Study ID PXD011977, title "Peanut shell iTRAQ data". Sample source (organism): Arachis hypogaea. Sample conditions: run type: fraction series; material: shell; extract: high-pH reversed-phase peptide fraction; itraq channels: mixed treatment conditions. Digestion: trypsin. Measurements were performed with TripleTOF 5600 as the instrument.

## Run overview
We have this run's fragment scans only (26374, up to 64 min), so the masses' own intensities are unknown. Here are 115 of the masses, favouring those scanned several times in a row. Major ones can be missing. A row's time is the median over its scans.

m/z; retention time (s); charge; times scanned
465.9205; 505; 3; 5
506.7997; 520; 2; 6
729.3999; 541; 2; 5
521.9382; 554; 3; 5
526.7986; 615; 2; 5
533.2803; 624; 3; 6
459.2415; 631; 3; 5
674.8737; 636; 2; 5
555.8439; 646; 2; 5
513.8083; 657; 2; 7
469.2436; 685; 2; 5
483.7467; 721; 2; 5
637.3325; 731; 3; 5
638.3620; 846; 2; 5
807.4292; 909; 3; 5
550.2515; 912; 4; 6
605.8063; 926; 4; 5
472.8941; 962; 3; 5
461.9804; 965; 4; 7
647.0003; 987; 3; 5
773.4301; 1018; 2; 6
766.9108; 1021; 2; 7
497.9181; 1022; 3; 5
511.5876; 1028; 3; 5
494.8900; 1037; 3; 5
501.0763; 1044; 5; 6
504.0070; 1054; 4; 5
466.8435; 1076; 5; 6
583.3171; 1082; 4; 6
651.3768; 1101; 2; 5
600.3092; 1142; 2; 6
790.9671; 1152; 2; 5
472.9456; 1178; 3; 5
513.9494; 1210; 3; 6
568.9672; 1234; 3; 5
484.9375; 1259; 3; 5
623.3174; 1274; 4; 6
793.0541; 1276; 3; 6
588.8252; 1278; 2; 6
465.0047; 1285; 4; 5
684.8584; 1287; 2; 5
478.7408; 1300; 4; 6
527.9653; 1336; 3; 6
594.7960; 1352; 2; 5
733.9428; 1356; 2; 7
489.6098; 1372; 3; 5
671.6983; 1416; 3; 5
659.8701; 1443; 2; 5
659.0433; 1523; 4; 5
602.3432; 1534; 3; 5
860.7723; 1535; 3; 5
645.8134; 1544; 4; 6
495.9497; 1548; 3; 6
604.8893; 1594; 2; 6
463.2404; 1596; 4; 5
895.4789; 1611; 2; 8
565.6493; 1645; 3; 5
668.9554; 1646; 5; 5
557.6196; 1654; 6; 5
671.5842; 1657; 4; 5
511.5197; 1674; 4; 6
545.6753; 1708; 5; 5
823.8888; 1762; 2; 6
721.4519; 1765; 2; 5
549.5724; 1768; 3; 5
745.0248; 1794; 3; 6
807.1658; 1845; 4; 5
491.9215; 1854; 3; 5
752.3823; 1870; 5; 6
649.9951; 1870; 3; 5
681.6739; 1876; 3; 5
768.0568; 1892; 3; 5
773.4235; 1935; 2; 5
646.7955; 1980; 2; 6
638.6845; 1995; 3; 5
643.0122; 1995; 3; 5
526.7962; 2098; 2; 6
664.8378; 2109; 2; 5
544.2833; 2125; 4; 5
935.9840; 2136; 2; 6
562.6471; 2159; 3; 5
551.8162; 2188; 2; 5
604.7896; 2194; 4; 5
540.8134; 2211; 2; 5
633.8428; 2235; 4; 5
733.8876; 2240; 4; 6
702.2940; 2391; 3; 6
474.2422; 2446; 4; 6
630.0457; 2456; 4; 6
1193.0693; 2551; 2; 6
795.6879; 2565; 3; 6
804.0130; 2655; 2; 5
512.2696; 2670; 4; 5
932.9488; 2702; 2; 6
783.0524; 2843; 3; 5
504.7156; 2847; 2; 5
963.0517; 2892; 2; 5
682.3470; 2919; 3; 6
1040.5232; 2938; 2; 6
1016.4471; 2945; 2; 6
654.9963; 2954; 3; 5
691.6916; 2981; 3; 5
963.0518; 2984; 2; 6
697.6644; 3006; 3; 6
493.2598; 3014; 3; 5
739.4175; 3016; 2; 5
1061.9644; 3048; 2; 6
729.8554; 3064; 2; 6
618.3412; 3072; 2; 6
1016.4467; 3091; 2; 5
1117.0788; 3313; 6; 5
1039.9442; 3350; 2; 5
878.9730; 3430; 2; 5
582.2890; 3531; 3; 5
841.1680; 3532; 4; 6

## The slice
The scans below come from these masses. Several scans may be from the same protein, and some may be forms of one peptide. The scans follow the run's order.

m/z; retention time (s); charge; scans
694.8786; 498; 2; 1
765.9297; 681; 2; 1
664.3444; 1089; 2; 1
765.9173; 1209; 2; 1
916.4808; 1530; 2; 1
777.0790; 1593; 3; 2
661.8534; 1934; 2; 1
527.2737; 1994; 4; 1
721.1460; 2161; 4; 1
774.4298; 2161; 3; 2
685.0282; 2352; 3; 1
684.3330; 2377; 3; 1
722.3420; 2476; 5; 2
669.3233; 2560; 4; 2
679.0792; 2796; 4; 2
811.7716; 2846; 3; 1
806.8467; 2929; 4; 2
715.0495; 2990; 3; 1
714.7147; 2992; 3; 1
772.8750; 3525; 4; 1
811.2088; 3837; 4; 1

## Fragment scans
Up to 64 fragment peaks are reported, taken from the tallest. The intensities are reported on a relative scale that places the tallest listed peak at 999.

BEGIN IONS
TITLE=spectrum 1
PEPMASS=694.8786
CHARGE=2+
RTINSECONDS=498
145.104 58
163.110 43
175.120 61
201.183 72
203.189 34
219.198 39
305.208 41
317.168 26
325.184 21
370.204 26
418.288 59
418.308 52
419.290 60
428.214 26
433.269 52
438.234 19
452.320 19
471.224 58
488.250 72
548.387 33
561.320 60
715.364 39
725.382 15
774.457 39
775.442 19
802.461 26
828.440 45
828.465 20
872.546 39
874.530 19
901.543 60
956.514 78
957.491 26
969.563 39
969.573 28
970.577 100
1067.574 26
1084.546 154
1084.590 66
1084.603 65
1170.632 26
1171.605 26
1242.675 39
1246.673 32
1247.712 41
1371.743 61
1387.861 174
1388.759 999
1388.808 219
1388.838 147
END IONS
Peptide candidates:
  [iTRAQ8plex]-QQLQVPSER 0.90
From: BED-type domain-containing protein (Ahy_A01g001245, A0A445EMG9)
Ion assignments: 956.514 is y8, 488.250 is y4, 175.120 is y1, 561.320 is b2, 901.543 is b5, 471.224 is y4-NH3, 433.269 is b1, 715.364 is y6, 802.461 is b4, 828.465 is y7

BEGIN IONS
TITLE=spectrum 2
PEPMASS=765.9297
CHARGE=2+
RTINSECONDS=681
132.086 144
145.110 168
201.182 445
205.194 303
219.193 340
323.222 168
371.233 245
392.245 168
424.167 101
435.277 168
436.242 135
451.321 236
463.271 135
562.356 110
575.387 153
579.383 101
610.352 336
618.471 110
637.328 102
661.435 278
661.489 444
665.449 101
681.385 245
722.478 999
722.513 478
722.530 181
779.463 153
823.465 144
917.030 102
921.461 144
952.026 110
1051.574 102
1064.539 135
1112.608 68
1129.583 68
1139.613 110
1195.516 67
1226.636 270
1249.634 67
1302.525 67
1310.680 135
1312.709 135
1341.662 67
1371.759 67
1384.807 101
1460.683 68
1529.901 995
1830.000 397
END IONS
Peptide candidates:
  [iTRAQ8plex]-SAFAAAEQK[iTRAQ8plex] 0.99
From: RRM domain-containing protein (Ahy_Scaffold1g107411, A0A444WVS5)
Ion assignments: 610.352 is b3, 681.385 is b4, 451.321 is y1, 392.245 is b1, 779.463 is y4, 823.465 is b6, 562.356 is y2-NH3, 1051.574 is y7-NH3, 579.383 is y2

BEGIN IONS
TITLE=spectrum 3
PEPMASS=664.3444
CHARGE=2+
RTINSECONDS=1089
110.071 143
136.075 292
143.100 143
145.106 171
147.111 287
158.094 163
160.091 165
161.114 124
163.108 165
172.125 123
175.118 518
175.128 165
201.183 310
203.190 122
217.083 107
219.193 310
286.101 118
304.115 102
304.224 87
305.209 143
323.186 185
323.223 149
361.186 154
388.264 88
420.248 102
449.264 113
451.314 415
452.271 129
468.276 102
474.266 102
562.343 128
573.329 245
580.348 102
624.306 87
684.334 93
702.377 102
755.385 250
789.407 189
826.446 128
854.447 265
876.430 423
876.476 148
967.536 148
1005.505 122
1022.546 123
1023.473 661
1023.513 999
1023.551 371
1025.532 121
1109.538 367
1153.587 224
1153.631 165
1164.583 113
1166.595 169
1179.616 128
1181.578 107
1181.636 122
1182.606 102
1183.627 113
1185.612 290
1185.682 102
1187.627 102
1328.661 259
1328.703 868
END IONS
Peptide candidates:
  [iTRAQ8plex]-FSSEVIADR 0.99
From: Protein SSUH2 homolog (Ahy_B04g072524, A0A444ZN52)
Ion assignments: 175.118 is y1, 876.430 is y8, 854.447 is b5, 755.385 is b4, 573.329 is y5, 1153.587 is b8, 789.407 is y7, 158.094 is y1-NH3, 361.186 is y3, 967.536 is b6, 305.209 is tag ion, 286.101 is internal SSE-H2O, 474.266 is y4, 702.377 is y6, 304.115 is internal SSE

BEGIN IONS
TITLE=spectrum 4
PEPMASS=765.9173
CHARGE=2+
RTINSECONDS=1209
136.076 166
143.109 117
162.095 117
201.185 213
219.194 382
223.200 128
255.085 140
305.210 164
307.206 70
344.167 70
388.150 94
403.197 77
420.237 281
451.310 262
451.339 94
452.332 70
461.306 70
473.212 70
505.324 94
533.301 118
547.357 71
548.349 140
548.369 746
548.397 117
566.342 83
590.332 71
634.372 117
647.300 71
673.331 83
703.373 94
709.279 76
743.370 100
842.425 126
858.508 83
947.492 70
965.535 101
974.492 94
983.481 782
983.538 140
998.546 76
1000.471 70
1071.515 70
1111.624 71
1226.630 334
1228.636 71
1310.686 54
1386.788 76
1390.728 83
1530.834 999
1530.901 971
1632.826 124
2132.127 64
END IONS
Peptide candidates:
  [iTRAQ8plex]-DITSFDPK[iTRAQ8plex] 0.65
  anything else 0.35
From: mannosyl-glycoprotein endo-beta-N-acetylglucosaminidase (Ahy_B07g088062, A0A444YDK8), if the peptide is right
Ion assignments: 983.481 is b6, 548.369 is y2, 420.237 is b1, 451.310 is y1, 305.210 is tag ion, 634.372 is b3, 505.324 is a2, 998.546 is y6, 1111.624 is y7

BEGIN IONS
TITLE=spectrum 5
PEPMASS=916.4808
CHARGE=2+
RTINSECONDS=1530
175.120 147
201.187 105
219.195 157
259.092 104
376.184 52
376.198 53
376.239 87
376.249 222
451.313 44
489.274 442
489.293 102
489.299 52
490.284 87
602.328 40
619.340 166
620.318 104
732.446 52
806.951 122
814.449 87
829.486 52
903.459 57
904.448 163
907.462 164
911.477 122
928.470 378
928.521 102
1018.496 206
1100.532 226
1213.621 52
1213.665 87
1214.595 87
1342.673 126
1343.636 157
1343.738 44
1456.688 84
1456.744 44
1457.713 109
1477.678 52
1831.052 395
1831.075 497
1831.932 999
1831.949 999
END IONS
Peptide candidates:
  [iTRAQ8plex]-ANEIGDNPLDLSNR 0.99
From: cysteine--tRNA ligase (Ahy_A09g042063, A0A445BEP8)
Ion assignments: 1831.949 is prec, 489.274 is y4, 928.470 is y8, 1100.532 is y10, 376.249 is b1, 1018.496 is b7, 619.340 is b3, 907.462 is prec-H2O 2+, 175.120 is y1, 1342.673 is y12, 490.284 is b2, 814.449 is y7, 1456.688 is y13, 376.198 is y3, 1213.621 is y11, 1456.744 is b11

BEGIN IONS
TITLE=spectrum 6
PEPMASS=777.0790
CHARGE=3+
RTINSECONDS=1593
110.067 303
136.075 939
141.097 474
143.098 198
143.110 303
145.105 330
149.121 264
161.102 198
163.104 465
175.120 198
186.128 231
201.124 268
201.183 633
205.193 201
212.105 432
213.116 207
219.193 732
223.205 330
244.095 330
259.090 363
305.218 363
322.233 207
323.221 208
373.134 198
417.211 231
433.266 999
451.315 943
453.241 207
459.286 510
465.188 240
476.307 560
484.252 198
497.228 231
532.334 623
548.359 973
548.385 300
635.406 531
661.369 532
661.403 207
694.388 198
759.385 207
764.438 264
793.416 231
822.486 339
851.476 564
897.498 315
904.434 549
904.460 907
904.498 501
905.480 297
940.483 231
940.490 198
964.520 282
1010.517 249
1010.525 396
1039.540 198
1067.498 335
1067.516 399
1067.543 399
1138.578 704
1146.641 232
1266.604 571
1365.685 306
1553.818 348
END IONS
Peptide candidates:
  [iTRAQ8plex]-QVEDQYAQVLSESPK[iTRAQ8plex] 0.99
From: RRM domain-containing protein (Ahy_Scaffold1g107411, A0A444WVS5)
Ion assignments: 433.266 is b1, 548.359 is y2, 451.315 is y1, 136.075 is imm(Y), 904.460 is b5, 1138.578 is b7, 532.334 is b2, 1266.604 is b8, 851.476 is y5, 661.369 is b3, 635.406 is y3, 1067.543 is b6, 1553.818 is y11, 1365.685 is b9, 764.438 is y4, 940.483 is y14-NH3 2+, 759.385 is b4-NH3, 373.134 is internal EDQ

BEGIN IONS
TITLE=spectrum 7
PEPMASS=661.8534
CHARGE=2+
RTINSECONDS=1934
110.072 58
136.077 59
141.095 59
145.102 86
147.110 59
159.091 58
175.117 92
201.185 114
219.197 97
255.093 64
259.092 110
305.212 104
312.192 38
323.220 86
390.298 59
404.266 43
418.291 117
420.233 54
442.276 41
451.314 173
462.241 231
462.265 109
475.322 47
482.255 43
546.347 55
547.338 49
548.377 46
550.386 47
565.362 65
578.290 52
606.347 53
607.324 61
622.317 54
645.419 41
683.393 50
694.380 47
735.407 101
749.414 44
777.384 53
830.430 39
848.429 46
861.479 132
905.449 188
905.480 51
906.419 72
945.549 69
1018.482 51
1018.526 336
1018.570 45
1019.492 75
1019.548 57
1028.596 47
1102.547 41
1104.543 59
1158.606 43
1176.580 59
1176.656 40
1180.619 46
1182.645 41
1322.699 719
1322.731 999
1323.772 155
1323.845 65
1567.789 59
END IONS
Peptide candidates:
  [iTRAQ8plex]-LGASLDWTR 0.99
From: Valine--tRNA ligase, mitochondrial (Ahy_A10g047195, A0A445B1V1)
Ion assignments: 1322.731 is prec, 462.241 is y3, 905.449 is y8, 861.479 is b6, 418.291 is b1, 305.212 is tag ion, 175.117 is y1, 390.298 is a1, 159.091 is imm(W), 546.347 is b3, 777.384 is y6, 475.322 is b2, 848.429 is y7, 830.430 is y7-H2O

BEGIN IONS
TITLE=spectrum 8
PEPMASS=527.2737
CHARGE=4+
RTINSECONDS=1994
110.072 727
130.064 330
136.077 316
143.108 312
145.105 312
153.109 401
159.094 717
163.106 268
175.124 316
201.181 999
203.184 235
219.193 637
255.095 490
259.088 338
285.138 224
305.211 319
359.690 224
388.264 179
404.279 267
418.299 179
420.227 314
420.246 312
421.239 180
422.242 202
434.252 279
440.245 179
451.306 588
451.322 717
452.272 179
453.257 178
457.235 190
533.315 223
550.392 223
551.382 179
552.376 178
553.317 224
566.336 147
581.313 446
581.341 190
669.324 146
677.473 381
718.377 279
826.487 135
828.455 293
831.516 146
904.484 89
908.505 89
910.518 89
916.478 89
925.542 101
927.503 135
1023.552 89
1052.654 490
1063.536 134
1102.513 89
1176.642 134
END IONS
Peptide candidates: no peptide assigned

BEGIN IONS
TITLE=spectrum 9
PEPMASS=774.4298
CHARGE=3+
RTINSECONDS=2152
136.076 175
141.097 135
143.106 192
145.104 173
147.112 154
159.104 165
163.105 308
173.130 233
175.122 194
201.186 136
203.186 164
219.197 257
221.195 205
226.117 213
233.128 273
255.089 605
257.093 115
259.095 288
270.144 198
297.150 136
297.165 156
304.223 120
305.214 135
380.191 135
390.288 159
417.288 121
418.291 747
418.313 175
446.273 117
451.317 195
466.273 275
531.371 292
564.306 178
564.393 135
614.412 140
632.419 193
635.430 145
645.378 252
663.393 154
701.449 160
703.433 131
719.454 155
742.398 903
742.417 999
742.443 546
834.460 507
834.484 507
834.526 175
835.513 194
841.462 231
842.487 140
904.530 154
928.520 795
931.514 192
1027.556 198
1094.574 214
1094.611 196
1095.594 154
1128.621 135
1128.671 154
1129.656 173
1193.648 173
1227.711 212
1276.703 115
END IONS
Peptide candidates:
  [iTRAQ8plex]-IITSDPYVTVSVPQATVAR 0.99
From: Phospholipase D (Ahy_Scaffold1g107167, A0A444WUT3)
Ion assignments: 742.417 is y7, 928.520 is y9, 418.291 is b1, 834.484 is b5, 531.371 is b2, 645.378 is y6, 1227.711 is y12, 1094.611 is b7, 175.122 is y1, 632.419 is b3, 136.076 is imm(Y), 701.449 is b4-H2O, 719.454 is b4, 614.412 is b3-H2O, 305.214 is tag ion, 1128.621 is y11, 446.273 is y4, 1276.703 is b9-H2O

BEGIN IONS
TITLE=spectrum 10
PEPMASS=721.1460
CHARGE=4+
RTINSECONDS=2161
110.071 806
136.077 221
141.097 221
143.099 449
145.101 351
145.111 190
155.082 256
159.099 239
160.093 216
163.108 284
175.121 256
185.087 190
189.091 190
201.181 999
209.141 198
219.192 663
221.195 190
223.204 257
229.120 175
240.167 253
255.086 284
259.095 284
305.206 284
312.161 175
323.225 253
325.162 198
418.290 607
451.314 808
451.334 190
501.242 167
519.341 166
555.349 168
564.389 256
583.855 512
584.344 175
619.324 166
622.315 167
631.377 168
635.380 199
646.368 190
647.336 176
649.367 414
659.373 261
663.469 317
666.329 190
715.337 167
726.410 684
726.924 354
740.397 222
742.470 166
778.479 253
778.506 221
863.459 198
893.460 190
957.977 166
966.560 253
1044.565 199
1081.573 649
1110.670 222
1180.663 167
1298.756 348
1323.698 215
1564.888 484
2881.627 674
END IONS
Peptide candidates:
  [iTRAQ8plex]-K[iTRAQ8plex]GPAFGMPGIHVDGMDVLK[iTRAQ8plex] 0.99
From: Pyruvate dehydrogenase E1 component subunit alpha (Ahy_A02g009653, A0A445EHL8)
Ion assignments: 451.314 is y1, 110.071 is imm(H), 726.410 is b9 2+, 2881.627 is prec, 1081.573 is y7, 583.855 is b6 2+, 1564.888 is b10, 663.469 is y3, 659.373 is y9 2+, 966.560 is y6, 740.397 is b16 3+, 778.506 is y4, 1044.565 is y17 2+, 555.349 is b5 2+, 1180.663 is y8

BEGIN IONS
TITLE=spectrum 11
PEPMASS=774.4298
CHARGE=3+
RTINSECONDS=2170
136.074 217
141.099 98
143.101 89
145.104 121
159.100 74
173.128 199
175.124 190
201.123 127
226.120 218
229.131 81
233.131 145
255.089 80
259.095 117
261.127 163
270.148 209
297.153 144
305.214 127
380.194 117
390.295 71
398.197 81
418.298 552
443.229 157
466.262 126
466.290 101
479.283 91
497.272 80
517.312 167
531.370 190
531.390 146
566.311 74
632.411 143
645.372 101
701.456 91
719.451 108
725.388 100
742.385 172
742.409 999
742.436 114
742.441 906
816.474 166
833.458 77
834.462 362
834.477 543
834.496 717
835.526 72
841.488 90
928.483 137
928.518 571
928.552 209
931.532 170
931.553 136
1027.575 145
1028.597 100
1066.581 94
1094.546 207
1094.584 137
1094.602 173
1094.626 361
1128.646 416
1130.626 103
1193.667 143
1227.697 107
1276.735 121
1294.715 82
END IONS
The same precursor as scan 9 and at about the same time. Recurring here: that scan's b4, b5, b7, y6, y7, y9, y11 and y12.
Peptide candidates:
  [iTRAQ8plex]-IITSDPYVTVSVPQATVAR 0.99
From: Phospholipase D (Ahy_Scaffold1g107167, A0A444WUT3)
Ion assignments: 742.409 is y7, 834.496 is b5, 928.518 is y9, 418.298 is b1, 1128.646 is y11, 226.120 is internal PQ, 136.074 is imm(Y), 173.128 is internal VT-CO, 1094.602 is b7, 931.532 is b6, 517.312 is y5, 816.474 is b5-H2O, 531.390 is b2, 1027.575 is y10, 297.153 is internal PQA, 1193.667 is b8, 201.123 is internal VT, 305.214 is tag ion, 719.451 is b4, 1227.697 is y12, 645.372 is y6, 725.388 is y7-NH3, 701.456 is b4-H2O, 841.488 is y8, 1294.715 is b9, 229.131 is y2-NH3, 497.272 is internal PQATV, 390.295 is a1

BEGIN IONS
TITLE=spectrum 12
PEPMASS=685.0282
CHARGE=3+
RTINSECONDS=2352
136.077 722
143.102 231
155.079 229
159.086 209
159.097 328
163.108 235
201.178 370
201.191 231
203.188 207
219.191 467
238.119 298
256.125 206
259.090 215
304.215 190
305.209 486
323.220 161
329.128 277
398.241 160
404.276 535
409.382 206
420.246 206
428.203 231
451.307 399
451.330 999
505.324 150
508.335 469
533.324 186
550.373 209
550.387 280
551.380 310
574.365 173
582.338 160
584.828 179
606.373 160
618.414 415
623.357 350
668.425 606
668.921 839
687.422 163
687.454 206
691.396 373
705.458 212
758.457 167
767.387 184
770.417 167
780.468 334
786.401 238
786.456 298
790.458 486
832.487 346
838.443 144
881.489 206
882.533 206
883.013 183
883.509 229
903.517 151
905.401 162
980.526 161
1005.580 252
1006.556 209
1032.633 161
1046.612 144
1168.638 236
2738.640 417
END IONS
Peptide candidates:
  [iTRAQ8plex]-SIISWNYVYDGK[iTRAQ8plex] 0.99
From: Bet v I/Major latex protein domain-containing protein (Ahy_A09g045792, A0A445BN93)
Ion assignments: 136.077 is imm(Y), 508.335 is y2, 618.414 is b3, 623.357 is y3, 1005.580 is b6, 1168.638 is b7, 705.458 is b4, 687.422 is b4-H2O, 505.324 is b2

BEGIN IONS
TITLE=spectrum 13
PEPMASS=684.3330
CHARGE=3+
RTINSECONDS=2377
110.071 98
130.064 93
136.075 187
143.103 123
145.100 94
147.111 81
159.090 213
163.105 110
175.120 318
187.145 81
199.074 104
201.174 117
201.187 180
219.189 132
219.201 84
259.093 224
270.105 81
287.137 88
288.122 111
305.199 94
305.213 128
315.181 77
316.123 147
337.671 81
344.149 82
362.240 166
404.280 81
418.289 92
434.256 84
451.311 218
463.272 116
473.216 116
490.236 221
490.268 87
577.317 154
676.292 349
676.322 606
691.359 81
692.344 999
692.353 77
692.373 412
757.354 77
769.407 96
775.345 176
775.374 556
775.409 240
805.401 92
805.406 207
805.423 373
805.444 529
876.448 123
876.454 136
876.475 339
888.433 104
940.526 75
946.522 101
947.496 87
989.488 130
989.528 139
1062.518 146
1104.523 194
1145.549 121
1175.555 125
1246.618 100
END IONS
Peptide candidates:
  [iTRAQ8plex]-GTGGDLAADTLVGEWER 0.99
From: PPIase cyclophilin-type domain-containing protein (Ahy_B03g065517, A0A445A1Y7)
Ion assignments: 775.374 is y6, 805.444 is b6, 676.292 is y5, 876.475 is b7, 175.120 is y1, 490.236 is y3, 159.090 is imm(W), 1104.523 is y9, 362.240 is b1, 577.317 is b4, 1062.518 is b9, 989.488 is y8, 1175.555 is y10, 1145.549 is b10-H2O, 463.272 is b2, 473.216 is y3-NH3, 888.433 is y7, 1246.618 is y11, 287.137 is y2-NH3, 947.496 is b8, 757.354 is y6-H2O, 692.353 is b5

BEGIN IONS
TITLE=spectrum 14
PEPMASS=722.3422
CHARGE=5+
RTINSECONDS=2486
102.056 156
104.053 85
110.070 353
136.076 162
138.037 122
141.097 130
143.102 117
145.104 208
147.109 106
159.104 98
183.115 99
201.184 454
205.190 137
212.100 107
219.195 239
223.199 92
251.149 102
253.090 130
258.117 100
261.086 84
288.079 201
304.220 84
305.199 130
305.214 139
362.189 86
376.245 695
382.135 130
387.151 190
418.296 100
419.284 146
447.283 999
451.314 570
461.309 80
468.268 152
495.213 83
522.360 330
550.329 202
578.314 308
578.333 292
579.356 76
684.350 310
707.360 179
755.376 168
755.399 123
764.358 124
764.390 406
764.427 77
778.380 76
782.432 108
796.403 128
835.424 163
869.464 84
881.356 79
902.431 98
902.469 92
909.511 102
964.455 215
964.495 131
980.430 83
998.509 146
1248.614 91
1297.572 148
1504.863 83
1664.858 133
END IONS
Peptide candidates:
  [iTRAQ8plex]-AAMEGAEVGDDVLEHDPTAFHLESEMAK[iTRAQ8plex] 0.90
From: low-specificity L-threonine aldolase (Ahy_A06g027566, A0A445CP33)
Ion assignments: 447.283 is b2, 376.245 is b1, 451.314 is y1, 764.390 is b5, 110.070 is imm(H), 522.360 is y2, 578.333 is b3, 964.455 is b7, 550.329 is a3, 288.079 is internal GDD, 387.151 is internal EGAE, 707.360 is b4, 835.424 is b6, 419.284 is a2, 998.509 is y6, 1664.858 is y12, 382.135 is internal EHD, 253.090 is internal HD, 782.432 is y4, 251.149 is internal HL, 104.053 is imm(M), 261.086 is internal ME, 869.464 is y5, 495.213 is internal LEHD, 764.427 is y4-H2O

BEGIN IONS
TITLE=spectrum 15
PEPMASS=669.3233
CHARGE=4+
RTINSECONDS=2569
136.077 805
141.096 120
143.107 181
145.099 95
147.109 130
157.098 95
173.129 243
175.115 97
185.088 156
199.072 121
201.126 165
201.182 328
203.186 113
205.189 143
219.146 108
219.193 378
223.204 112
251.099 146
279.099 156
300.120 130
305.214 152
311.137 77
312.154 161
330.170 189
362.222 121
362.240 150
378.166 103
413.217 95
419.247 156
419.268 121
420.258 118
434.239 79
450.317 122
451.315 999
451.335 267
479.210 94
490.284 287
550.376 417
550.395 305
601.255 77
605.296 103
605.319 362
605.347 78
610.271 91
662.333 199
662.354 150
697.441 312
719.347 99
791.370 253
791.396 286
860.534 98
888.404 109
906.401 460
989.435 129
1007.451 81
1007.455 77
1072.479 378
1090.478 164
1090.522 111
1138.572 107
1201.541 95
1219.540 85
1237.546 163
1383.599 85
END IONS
Peptide candidates:
  [iTRAQ8plex]-GGADGEDTTEVTVYDYFVK[iTRAQ8plex] 0.99
From: Protein argonaute (Ahy_A07g031552, A0A445C479)
Ion assignments: 451.315 is y1, 136.077 is imm(Y), 906.401 is b7, 605.319 is b4, 697.441 is y3, 550.395 is y2, 490.284 is b3, 791.396 is b6, 662.333 is b5, 1090.478 is b9-H2O, 1237.546 is b10, 279.099 is internal YD, 305.214 is tag ion, 362.240 is b1, 989.435 is b8-H2O, 888.404 is b7-H2O, 378.166 is internal VYD, 860.534 is y4, 479.210 is internal TVYD, 1219.540 is b10-H2O, 311.137 is internal YF, 1007.455 is b8

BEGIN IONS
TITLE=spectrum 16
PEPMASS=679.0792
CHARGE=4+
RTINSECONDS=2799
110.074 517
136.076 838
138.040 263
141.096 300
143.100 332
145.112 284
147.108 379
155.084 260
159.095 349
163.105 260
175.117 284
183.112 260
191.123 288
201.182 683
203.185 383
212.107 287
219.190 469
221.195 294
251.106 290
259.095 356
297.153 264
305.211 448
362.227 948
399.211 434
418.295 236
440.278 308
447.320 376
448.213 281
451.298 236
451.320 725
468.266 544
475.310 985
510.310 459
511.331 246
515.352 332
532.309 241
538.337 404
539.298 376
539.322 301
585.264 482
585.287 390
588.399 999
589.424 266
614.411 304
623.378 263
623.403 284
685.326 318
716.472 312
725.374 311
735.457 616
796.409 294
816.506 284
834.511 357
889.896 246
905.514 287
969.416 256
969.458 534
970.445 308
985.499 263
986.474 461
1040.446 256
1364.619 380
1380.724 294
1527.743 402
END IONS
Peptide candidates:
  [iTRAQ8plex]-GILFVTPGMETYDGMIVGEHSR 0.90
From: Tr-type G domain-containing protein (Ahy_A03g015151, A0A445DZV0)
Ion assignments: 588.399 is b3, 475.310 is b2, 362.227 is b1, 136.076 is imm(Y), 735.457 is b4, 585.264 is y5, 305.211 is tag ion, 399.211 is y3, 1364.619 is y12, 447.320 is a2, 175.117 is y1, 985.499 is y9, 889.896 is y16 2+

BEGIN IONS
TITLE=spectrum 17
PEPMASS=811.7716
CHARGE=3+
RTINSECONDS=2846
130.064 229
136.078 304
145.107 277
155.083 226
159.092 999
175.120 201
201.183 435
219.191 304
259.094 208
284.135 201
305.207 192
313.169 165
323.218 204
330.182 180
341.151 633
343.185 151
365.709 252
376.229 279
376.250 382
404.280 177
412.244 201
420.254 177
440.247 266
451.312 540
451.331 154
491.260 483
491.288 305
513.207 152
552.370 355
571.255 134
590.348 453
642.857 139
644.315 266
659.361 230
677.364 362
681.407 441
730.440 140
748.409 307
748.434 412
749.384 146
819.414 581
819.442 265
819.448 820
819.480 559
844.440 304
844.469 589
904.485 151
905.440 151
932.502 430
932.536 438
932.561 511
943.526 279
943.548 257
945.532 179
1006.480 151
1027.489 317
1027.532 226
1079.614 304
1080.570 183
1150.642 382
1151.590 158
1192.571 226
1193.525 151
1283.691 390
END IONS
Peptide candidates:
  [iTRAQ8plex]-ADVSAAIFAPGWVYETK[iTRAQ8plex] 0.99
From: mannosyl-glycoprotein endo-beta-N-acetylglucosaminidase (Ahy_B07g088062, A0A444YDK8)
Ion assignments: 159.092 is imm(W), 819.448 is b6, 844.469 is y4, 451.312 is y1, 590.348 is b3, 681.407 is y3, 932.536 is b7, 1283.691 is y8, 376.250 is b1, 1150.642 is b9, 677.364 is b4, 552.370 is y2, 748.409 is b5, 136.078 is imm(Y), 1079.614 is b8, 943.548 is y5, 659.361 is b4-H2O

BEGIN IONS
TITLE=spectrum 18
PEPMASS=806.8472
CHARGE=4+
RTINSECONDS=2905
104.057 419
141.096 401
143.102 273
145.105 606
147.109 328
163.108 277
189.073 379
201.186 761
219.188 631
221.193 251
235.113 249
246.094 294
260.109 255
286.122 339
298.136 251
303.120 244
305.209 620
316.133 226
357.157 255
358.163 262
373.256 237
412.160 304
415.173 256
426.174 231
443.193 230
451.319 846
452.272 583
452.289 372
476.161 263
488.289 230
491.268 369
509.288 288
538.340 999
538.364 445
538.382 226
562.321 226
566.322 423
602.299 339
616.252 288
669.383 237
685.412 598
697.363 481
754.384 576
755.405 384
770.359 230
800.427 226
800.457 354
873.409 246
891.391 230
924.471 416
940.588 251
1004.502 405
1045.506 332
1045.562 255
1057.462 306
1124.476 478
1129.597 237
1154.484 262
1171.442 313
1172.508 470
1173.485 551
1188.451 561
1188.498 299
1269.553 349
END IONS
Peptide candidates:
  [iTRAQ8plex]-FGGMGMGDDPMGAMGAMGGMGGM[Oxidation]DFSK[iTRAQ8plex] 0.50
  [iTRAQ8plex]-FGGMGMGDDPMGAMGAMGGM[Oxidation]GGMDFSK[iTRAQ8plex] 0.15
  [iTRAQ8plex]-FGGMGMGDDPMGAMGAM[Oxidation]GGMGGMDFSK[iTRAQ8plex] 0.10
  [iTRAQ8plex]-FGGMGMGDDPMGAM[Oxidation]GAMGGMGGMDFSK[iTRAQ8plex] 0.10
  anything else 0.15
The doubt is over which residue is modified.
From: Co-chaperone protein p23 (Ahy_A06g027034, A0A445CMF2), if the peptide is right
Ion assignments (best match): 538.340 is y2, 451.319 is y1, 685.412 is y3, 754.384 is b5, 697.363 is b4, 1172.508 is b9, 566.322 is b3, 1004.502 is y6, 452.289 is b1, 800.457 is y4, 1269.553 is b10, 286.122 is internal PMG, 1057.462 is b8, 1154.484 is b9-H2O, 357.157 is internal PMGA

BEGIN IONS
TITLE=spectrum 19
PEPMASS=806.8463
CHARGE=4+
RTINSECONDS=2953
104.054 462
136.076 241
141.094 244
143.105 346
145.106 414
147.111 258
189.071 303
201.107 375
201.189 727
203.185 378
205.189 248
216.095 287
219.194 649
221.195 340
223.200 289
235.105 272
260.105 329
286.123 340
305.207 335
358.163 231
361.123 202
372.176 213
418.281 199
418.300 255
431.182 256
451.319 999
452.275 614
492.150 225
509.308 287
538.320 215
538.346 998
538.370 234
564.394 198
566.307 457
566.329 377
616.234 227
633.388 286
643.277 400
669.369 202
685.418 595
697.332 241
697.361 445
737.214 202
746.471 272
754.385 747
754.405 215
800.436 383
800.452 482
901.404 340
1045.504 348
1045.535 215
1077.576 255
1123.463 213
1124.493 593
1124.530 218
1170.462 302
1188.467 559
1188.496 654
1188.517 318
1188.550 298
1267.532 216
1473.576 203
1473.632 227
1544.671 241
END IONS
Peptide candidates:
  [iTRAQ8plex]-FGGMGM[Oxidation]GDDPMGAMGAMGGMGGMDFSK[iTRAQ8plex] 0.99
From: Co-chaperone protein p23 (Ahy_A06g027034, A0A445CMF2)
Ion assignments: 451.319 is y1, 538.346 is y2, 754.385 is b5, 1188.496 is b9, 452.275 is b1, 685.418 is y3, 1124.493 is b9-CH4SO, 800.452 is y4, 104.054 is imm(M), 697.361 is b4, 566.329 is b3, 286.123 is internal PMG, 901.404 is b6, 260.105 is internal MGA, 509.308 is b2, 1544.671 is b13, 1473.632 is b12, 1267.532 is b10-H2O, 538.320 is a3, 1045.535 is y7, 669.369 is a4

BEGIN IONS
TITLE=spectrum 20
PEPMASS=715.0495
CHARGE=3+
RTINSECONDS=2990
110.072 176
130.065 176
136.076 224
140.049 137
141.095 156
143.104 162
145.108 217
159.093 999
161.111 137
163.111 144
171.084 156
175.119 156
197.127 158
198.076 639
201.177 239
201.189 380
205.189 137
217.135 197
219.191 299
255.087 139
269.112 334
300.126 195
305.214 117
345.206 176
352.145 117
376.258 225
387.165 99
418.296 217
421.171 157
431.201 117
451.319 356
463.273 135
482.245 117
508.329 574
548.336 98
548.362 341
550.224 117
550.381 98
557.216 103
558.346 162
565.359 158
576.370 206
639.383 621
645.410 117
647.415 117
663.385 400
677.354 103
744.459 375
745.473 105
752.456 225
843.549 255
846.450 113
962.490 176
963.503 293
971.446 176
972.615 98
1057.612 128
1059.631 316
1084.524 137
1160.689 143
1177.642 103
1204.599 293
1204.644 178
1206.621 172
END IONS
Peptide candidates:
  [iTRAQ8plex]-ASLSPSDLEWIMGK[iTRAQ8plex] at M+1 0.99
From: Amidohydrolase-related domain-containing protein (Ahy_A04g017234, A0A445DAH0)
Ion assignments: 159.093 is imm(W), 639.383 is y3, 663.385 is b4, 451.319 is y1, 548.362 is a3, 752.456 is y4, 576.370 is b3, 1204.644 is b9, 962.490 is b7, 558.346 is b3-H2O, 463.273 is b2, 305.214 is tag ion

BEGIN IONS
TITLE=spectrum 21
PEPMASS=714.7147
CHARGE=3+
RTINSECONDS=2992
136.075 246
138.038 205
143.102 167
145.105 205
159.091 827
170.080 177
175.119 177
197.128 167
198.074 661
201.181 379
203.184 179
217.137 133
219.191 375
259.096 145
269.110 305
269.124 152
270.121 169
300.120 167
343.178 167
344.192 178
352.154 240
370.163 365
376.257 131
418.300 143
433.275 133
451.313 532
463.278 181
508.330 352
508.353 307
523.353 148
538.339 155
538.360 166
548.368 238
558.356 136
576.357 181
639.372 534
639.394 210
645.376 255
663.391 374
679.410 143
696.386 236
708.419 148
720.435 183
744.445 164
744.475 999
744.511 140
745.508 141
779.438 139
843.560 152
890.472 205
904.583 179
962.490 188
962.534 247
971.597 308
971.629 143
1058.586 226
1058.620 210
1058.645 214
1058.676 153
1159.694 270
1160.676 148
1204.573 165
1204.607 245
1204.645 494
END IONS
Peptide candidates:
  [iTRAQ8plex]-ASLSPSDLEWIMGK[iTRAQ8plex] 0.99
From: Amidohydrolase-related domain-containing protein (Ahy_A04g017234, A0A445DAH0)
Ion assignments: 159.091 is imm(W), 639.372 is y3, 451.313 is y1, 1204.645 is b9, 663.391 is b4, 508.330 is y2, 645.376 is b4-H2O, 548.368 is a3, 962.490 is b7, 463.278 is b2, 576.357 is b3, 558.356 is b3-H2O

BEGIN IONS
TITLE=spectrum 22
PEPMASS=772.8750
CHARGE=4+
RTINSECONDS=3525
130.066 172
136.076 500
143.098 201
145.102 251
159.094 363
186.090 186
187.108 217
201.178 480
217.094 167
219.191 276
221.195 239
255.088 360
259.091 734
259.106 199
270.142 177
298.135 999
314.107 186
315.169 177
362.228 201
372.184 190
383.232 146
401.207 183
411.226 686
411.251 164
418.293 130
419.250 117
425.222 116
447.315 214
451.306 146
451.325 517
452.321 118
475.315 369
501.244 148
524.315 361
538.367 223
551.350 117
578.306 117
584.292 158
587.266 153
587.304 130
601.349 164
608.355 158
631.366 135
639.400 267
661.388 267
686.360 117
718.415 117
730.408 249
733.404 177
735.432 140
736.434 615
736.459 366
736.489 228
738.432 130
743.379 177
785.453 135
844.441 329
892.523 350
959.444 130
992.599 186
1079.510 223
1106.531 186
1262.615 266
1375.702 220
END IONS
Peptide candidates:
  [iTRAQ8plex]-GLWSESDYGSDVIIGVFDTGVWPER 0.99
From: Subtilisin-like protease SBT1.6 (Ahy_A03g016429, A0A445E371)
Ion assignments: 136.076 is imm(Y), 475.315 is b2, 159.094 is imm(W), 844.441 is y7, 661.388 is b3, 1262.615 is y11, 730.408 is b4-H2O, 1079.510 is b7, 1375.702 is y12, 447.315 is a2, 362.228 is b1, 1106.531 is y9, 401.207 is y3, 743.379 is y6, 587.304 is y4, 959.444 is y8, 686.360 is y5

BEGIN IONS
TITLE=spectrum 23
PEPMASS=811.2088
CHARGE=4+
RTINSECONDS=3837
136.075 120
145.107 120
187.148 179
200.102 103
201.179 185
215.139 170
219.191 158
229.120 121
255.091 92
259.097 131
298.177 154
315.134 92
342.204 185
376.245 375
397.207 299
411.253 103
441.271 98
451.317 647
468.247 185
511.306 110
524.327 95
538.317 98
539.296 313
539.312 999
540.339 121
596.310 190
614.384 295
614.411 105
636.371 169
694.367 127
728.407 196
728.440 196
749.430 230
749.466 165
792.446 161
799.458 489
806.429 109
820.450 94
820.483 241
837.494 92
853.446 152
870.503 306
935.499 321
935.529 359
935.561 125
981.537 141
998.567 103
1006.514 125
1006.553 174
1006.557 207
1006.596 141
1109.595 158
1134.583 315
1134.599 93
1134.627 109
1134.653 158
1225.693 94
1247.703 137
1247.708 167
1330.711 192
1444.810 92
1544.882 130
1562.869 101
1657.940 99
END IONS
Peptide candidates:
  [iTRAQ8plex]-AYPLADAQLTITILDLVQQAANYK[iTRAQ8plex] 0.99
From: Ribosomal protein eL8/eL30/eS12/Gadd45 domain-containing protein (Ahy_A01g000462, A0A444WXD4)
Ion assignments: 539.312 is b2, 451.317 is y1, 799.458 is y4, 376.245 is b1, 935.529 is b6, 870.503 is y5, 397.207 is internal PLAD, 614.384 is y2, 820.483 is b5, 1330.711 is b10-H2O, 342.204 is internal ILD, 468.247 is internal PLADA, 1006.553 is b7, 215.139 is internal LT, 636.371 is b3, 1109.595 is y7-NH3, 981.537 is y6-NH3, 1247.703 is b9, 1544.882 is b12-H2O, 229.120 is internal LD, 136.075 is imm(Y), 200.102 is internal AQ, 998.567 is y6, 1562.869 is b12, 1657.940 is b13-H2O, 441.271 is internal LDLV, 1225.693 is y8, 1134.599 is b8, 1444.810 is b11-NH3

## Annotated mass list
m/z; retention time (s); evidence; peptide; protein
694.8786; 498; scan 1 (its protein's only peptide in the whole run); [iTRAQ8plex]-QQLQVPSER; BED-type domain-containing protein (A0A445EMG9) (rests on one peptide)
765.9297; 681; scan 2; [iTRAQ8plex]-SAFAAAEQK[iTRAQ8plex]; RRM domain-containing protein (A0A444WVS5)
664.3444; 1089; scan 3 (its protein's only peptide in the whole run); [iTRAQ8plex]-FSSEVIADR; Protein SSUH2 homolog (A0A444ZN52) (rests on one peptide)
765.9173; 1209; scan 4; [iTRAQ8plex]-DITSFDPK[iTRAQ8plex] (uncertain); mannosyl-glycoprotein endo-beta-N-acetylglucosaminidase (A0A444YDK8), if the peptide is right
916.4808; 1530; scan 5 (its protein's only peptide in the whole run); [iTRAQ8plex]-ANEIGDNPLDLSNR; cysteine--tRNA ligase (A0A445BEP8) (rests on one peptide)
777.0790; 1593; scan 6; [iTRAQ8plex]-QVEDQYAQVLSESPK[iTRAQ8plex]; RRM domain-containing protein (A0A444WVS5)
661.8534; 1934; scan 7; [iTRAQ8plex]-LGASLDWTR; Valine--tRNA ligase, mitochondrial (A0A445B1V1)
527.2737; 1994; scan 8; unknown; -
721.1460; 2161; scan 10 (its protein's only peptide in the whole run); [iTRAQ8plex]-K[iTRAQ8plex]GPAFGMPGIHVDGMDVLK[iTRAQ8plex]; Pyruvate dehydrogenase E1 component subunit alpha (A0A445EHL8) (rests on one peptide)
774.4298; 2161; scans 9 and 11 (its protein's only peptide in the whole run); [iTRAQ8plex]-IITSDPYVTVSVPQATVAR; Phospholipase D (A0A444WUT3) (rests on one peptide)
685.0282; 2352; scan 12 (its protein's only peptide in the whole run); [iTRAQ8plex]-SIISWNYVYDGK[iTRAQ8plex]; Bet v I/Major latex protein domain-containing protein (A0A445BN93) (rests on one peptide)
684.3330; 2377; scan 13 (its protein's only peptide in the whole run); [iTRAQ8plex]-GTGGDLAADTLVGEWER; PPIase cyclophilin-type domain-containing protein (A0A445A1Y7) (rests on one peptide)
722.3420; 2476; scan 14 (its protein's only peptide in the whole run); [iTRAQ8plex]-AAMEGAEVGDDVLEHDPTAFHLESEMAK[iTRAQ8plex]; low-specificity L-threonine aldolase (A0A445CP33) (rests on one peptide)
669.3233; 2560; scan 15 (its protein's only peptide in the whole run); [iTRAQ8plex]-GGADGEDTTEVTVYDYFVK[iTRAQ8plex]; Protein argonaute (A0A445C479) (rests on one peptide)
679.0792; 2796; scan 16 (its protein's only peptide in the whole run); [iTRAQ8plex]-GILFVTPGMETYDGMIVGEHSR; Tr-type G domain-containing protein (A0A445DZV0) (rests on one peptide)
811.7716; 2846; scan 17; [iTRAQ8plex]-ADVSAAIFAPGWVYETK[iTRAQ8plex]; mannosyl-glycoprotein endo-beta-N-acetylglucosaminidase (A0A444YDK8)
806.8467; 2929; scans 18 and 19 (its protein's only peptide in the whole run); [iTRAQ8plex]-FGGMGM[Oxidation]GDDPMGAMGAMGGMGGMDFSK[iTRAQ8plex]; Co-chaperone protein p23 (A0A445CMF2) (rests on one peptide)
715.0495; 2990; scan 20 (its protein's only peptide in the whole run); [iTRAQ8plex]-ASLSPSDLEWIMGK[iTRAQ8plex] at M+1; Amidohydrolase-related domain-containing protein (A0A445DAH0) (rests on one peptide)
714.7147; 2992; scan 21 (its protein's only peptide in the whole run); [iTRAQ8plex]-ASLSPSDLEWIMGK[iTRAQ8plex]; Amidohydrolase-related domain-containing protein (A0A445DAH0) (rests on one peptide)
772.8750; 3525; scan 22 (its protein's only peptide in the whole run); [iTRAQ8plex]-GLWSESDYGSDVIIGVFDTGVWPER; Subtilisin-like protease SBT1.6 (A0A445E371) (rests on one peptide)
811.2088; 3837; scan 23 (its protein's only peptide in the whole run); [iTRAQ8plex]-AYPLADAQLTITILDLVQQAANYK[iTRAQ8plex]; Ribosomal protein eL8/eL30/eS12/Gadd45 domain-containing protein (A0A444WXD4) (rests on one peptide)

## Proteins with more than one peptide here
- Scans 2 and 6: 2 peptides of RRM domain-containing protein (Ahy_Scaffold1g107411, A0A444WVS5). These scans cover residues 185-193 and 246-260 of its 281 residues.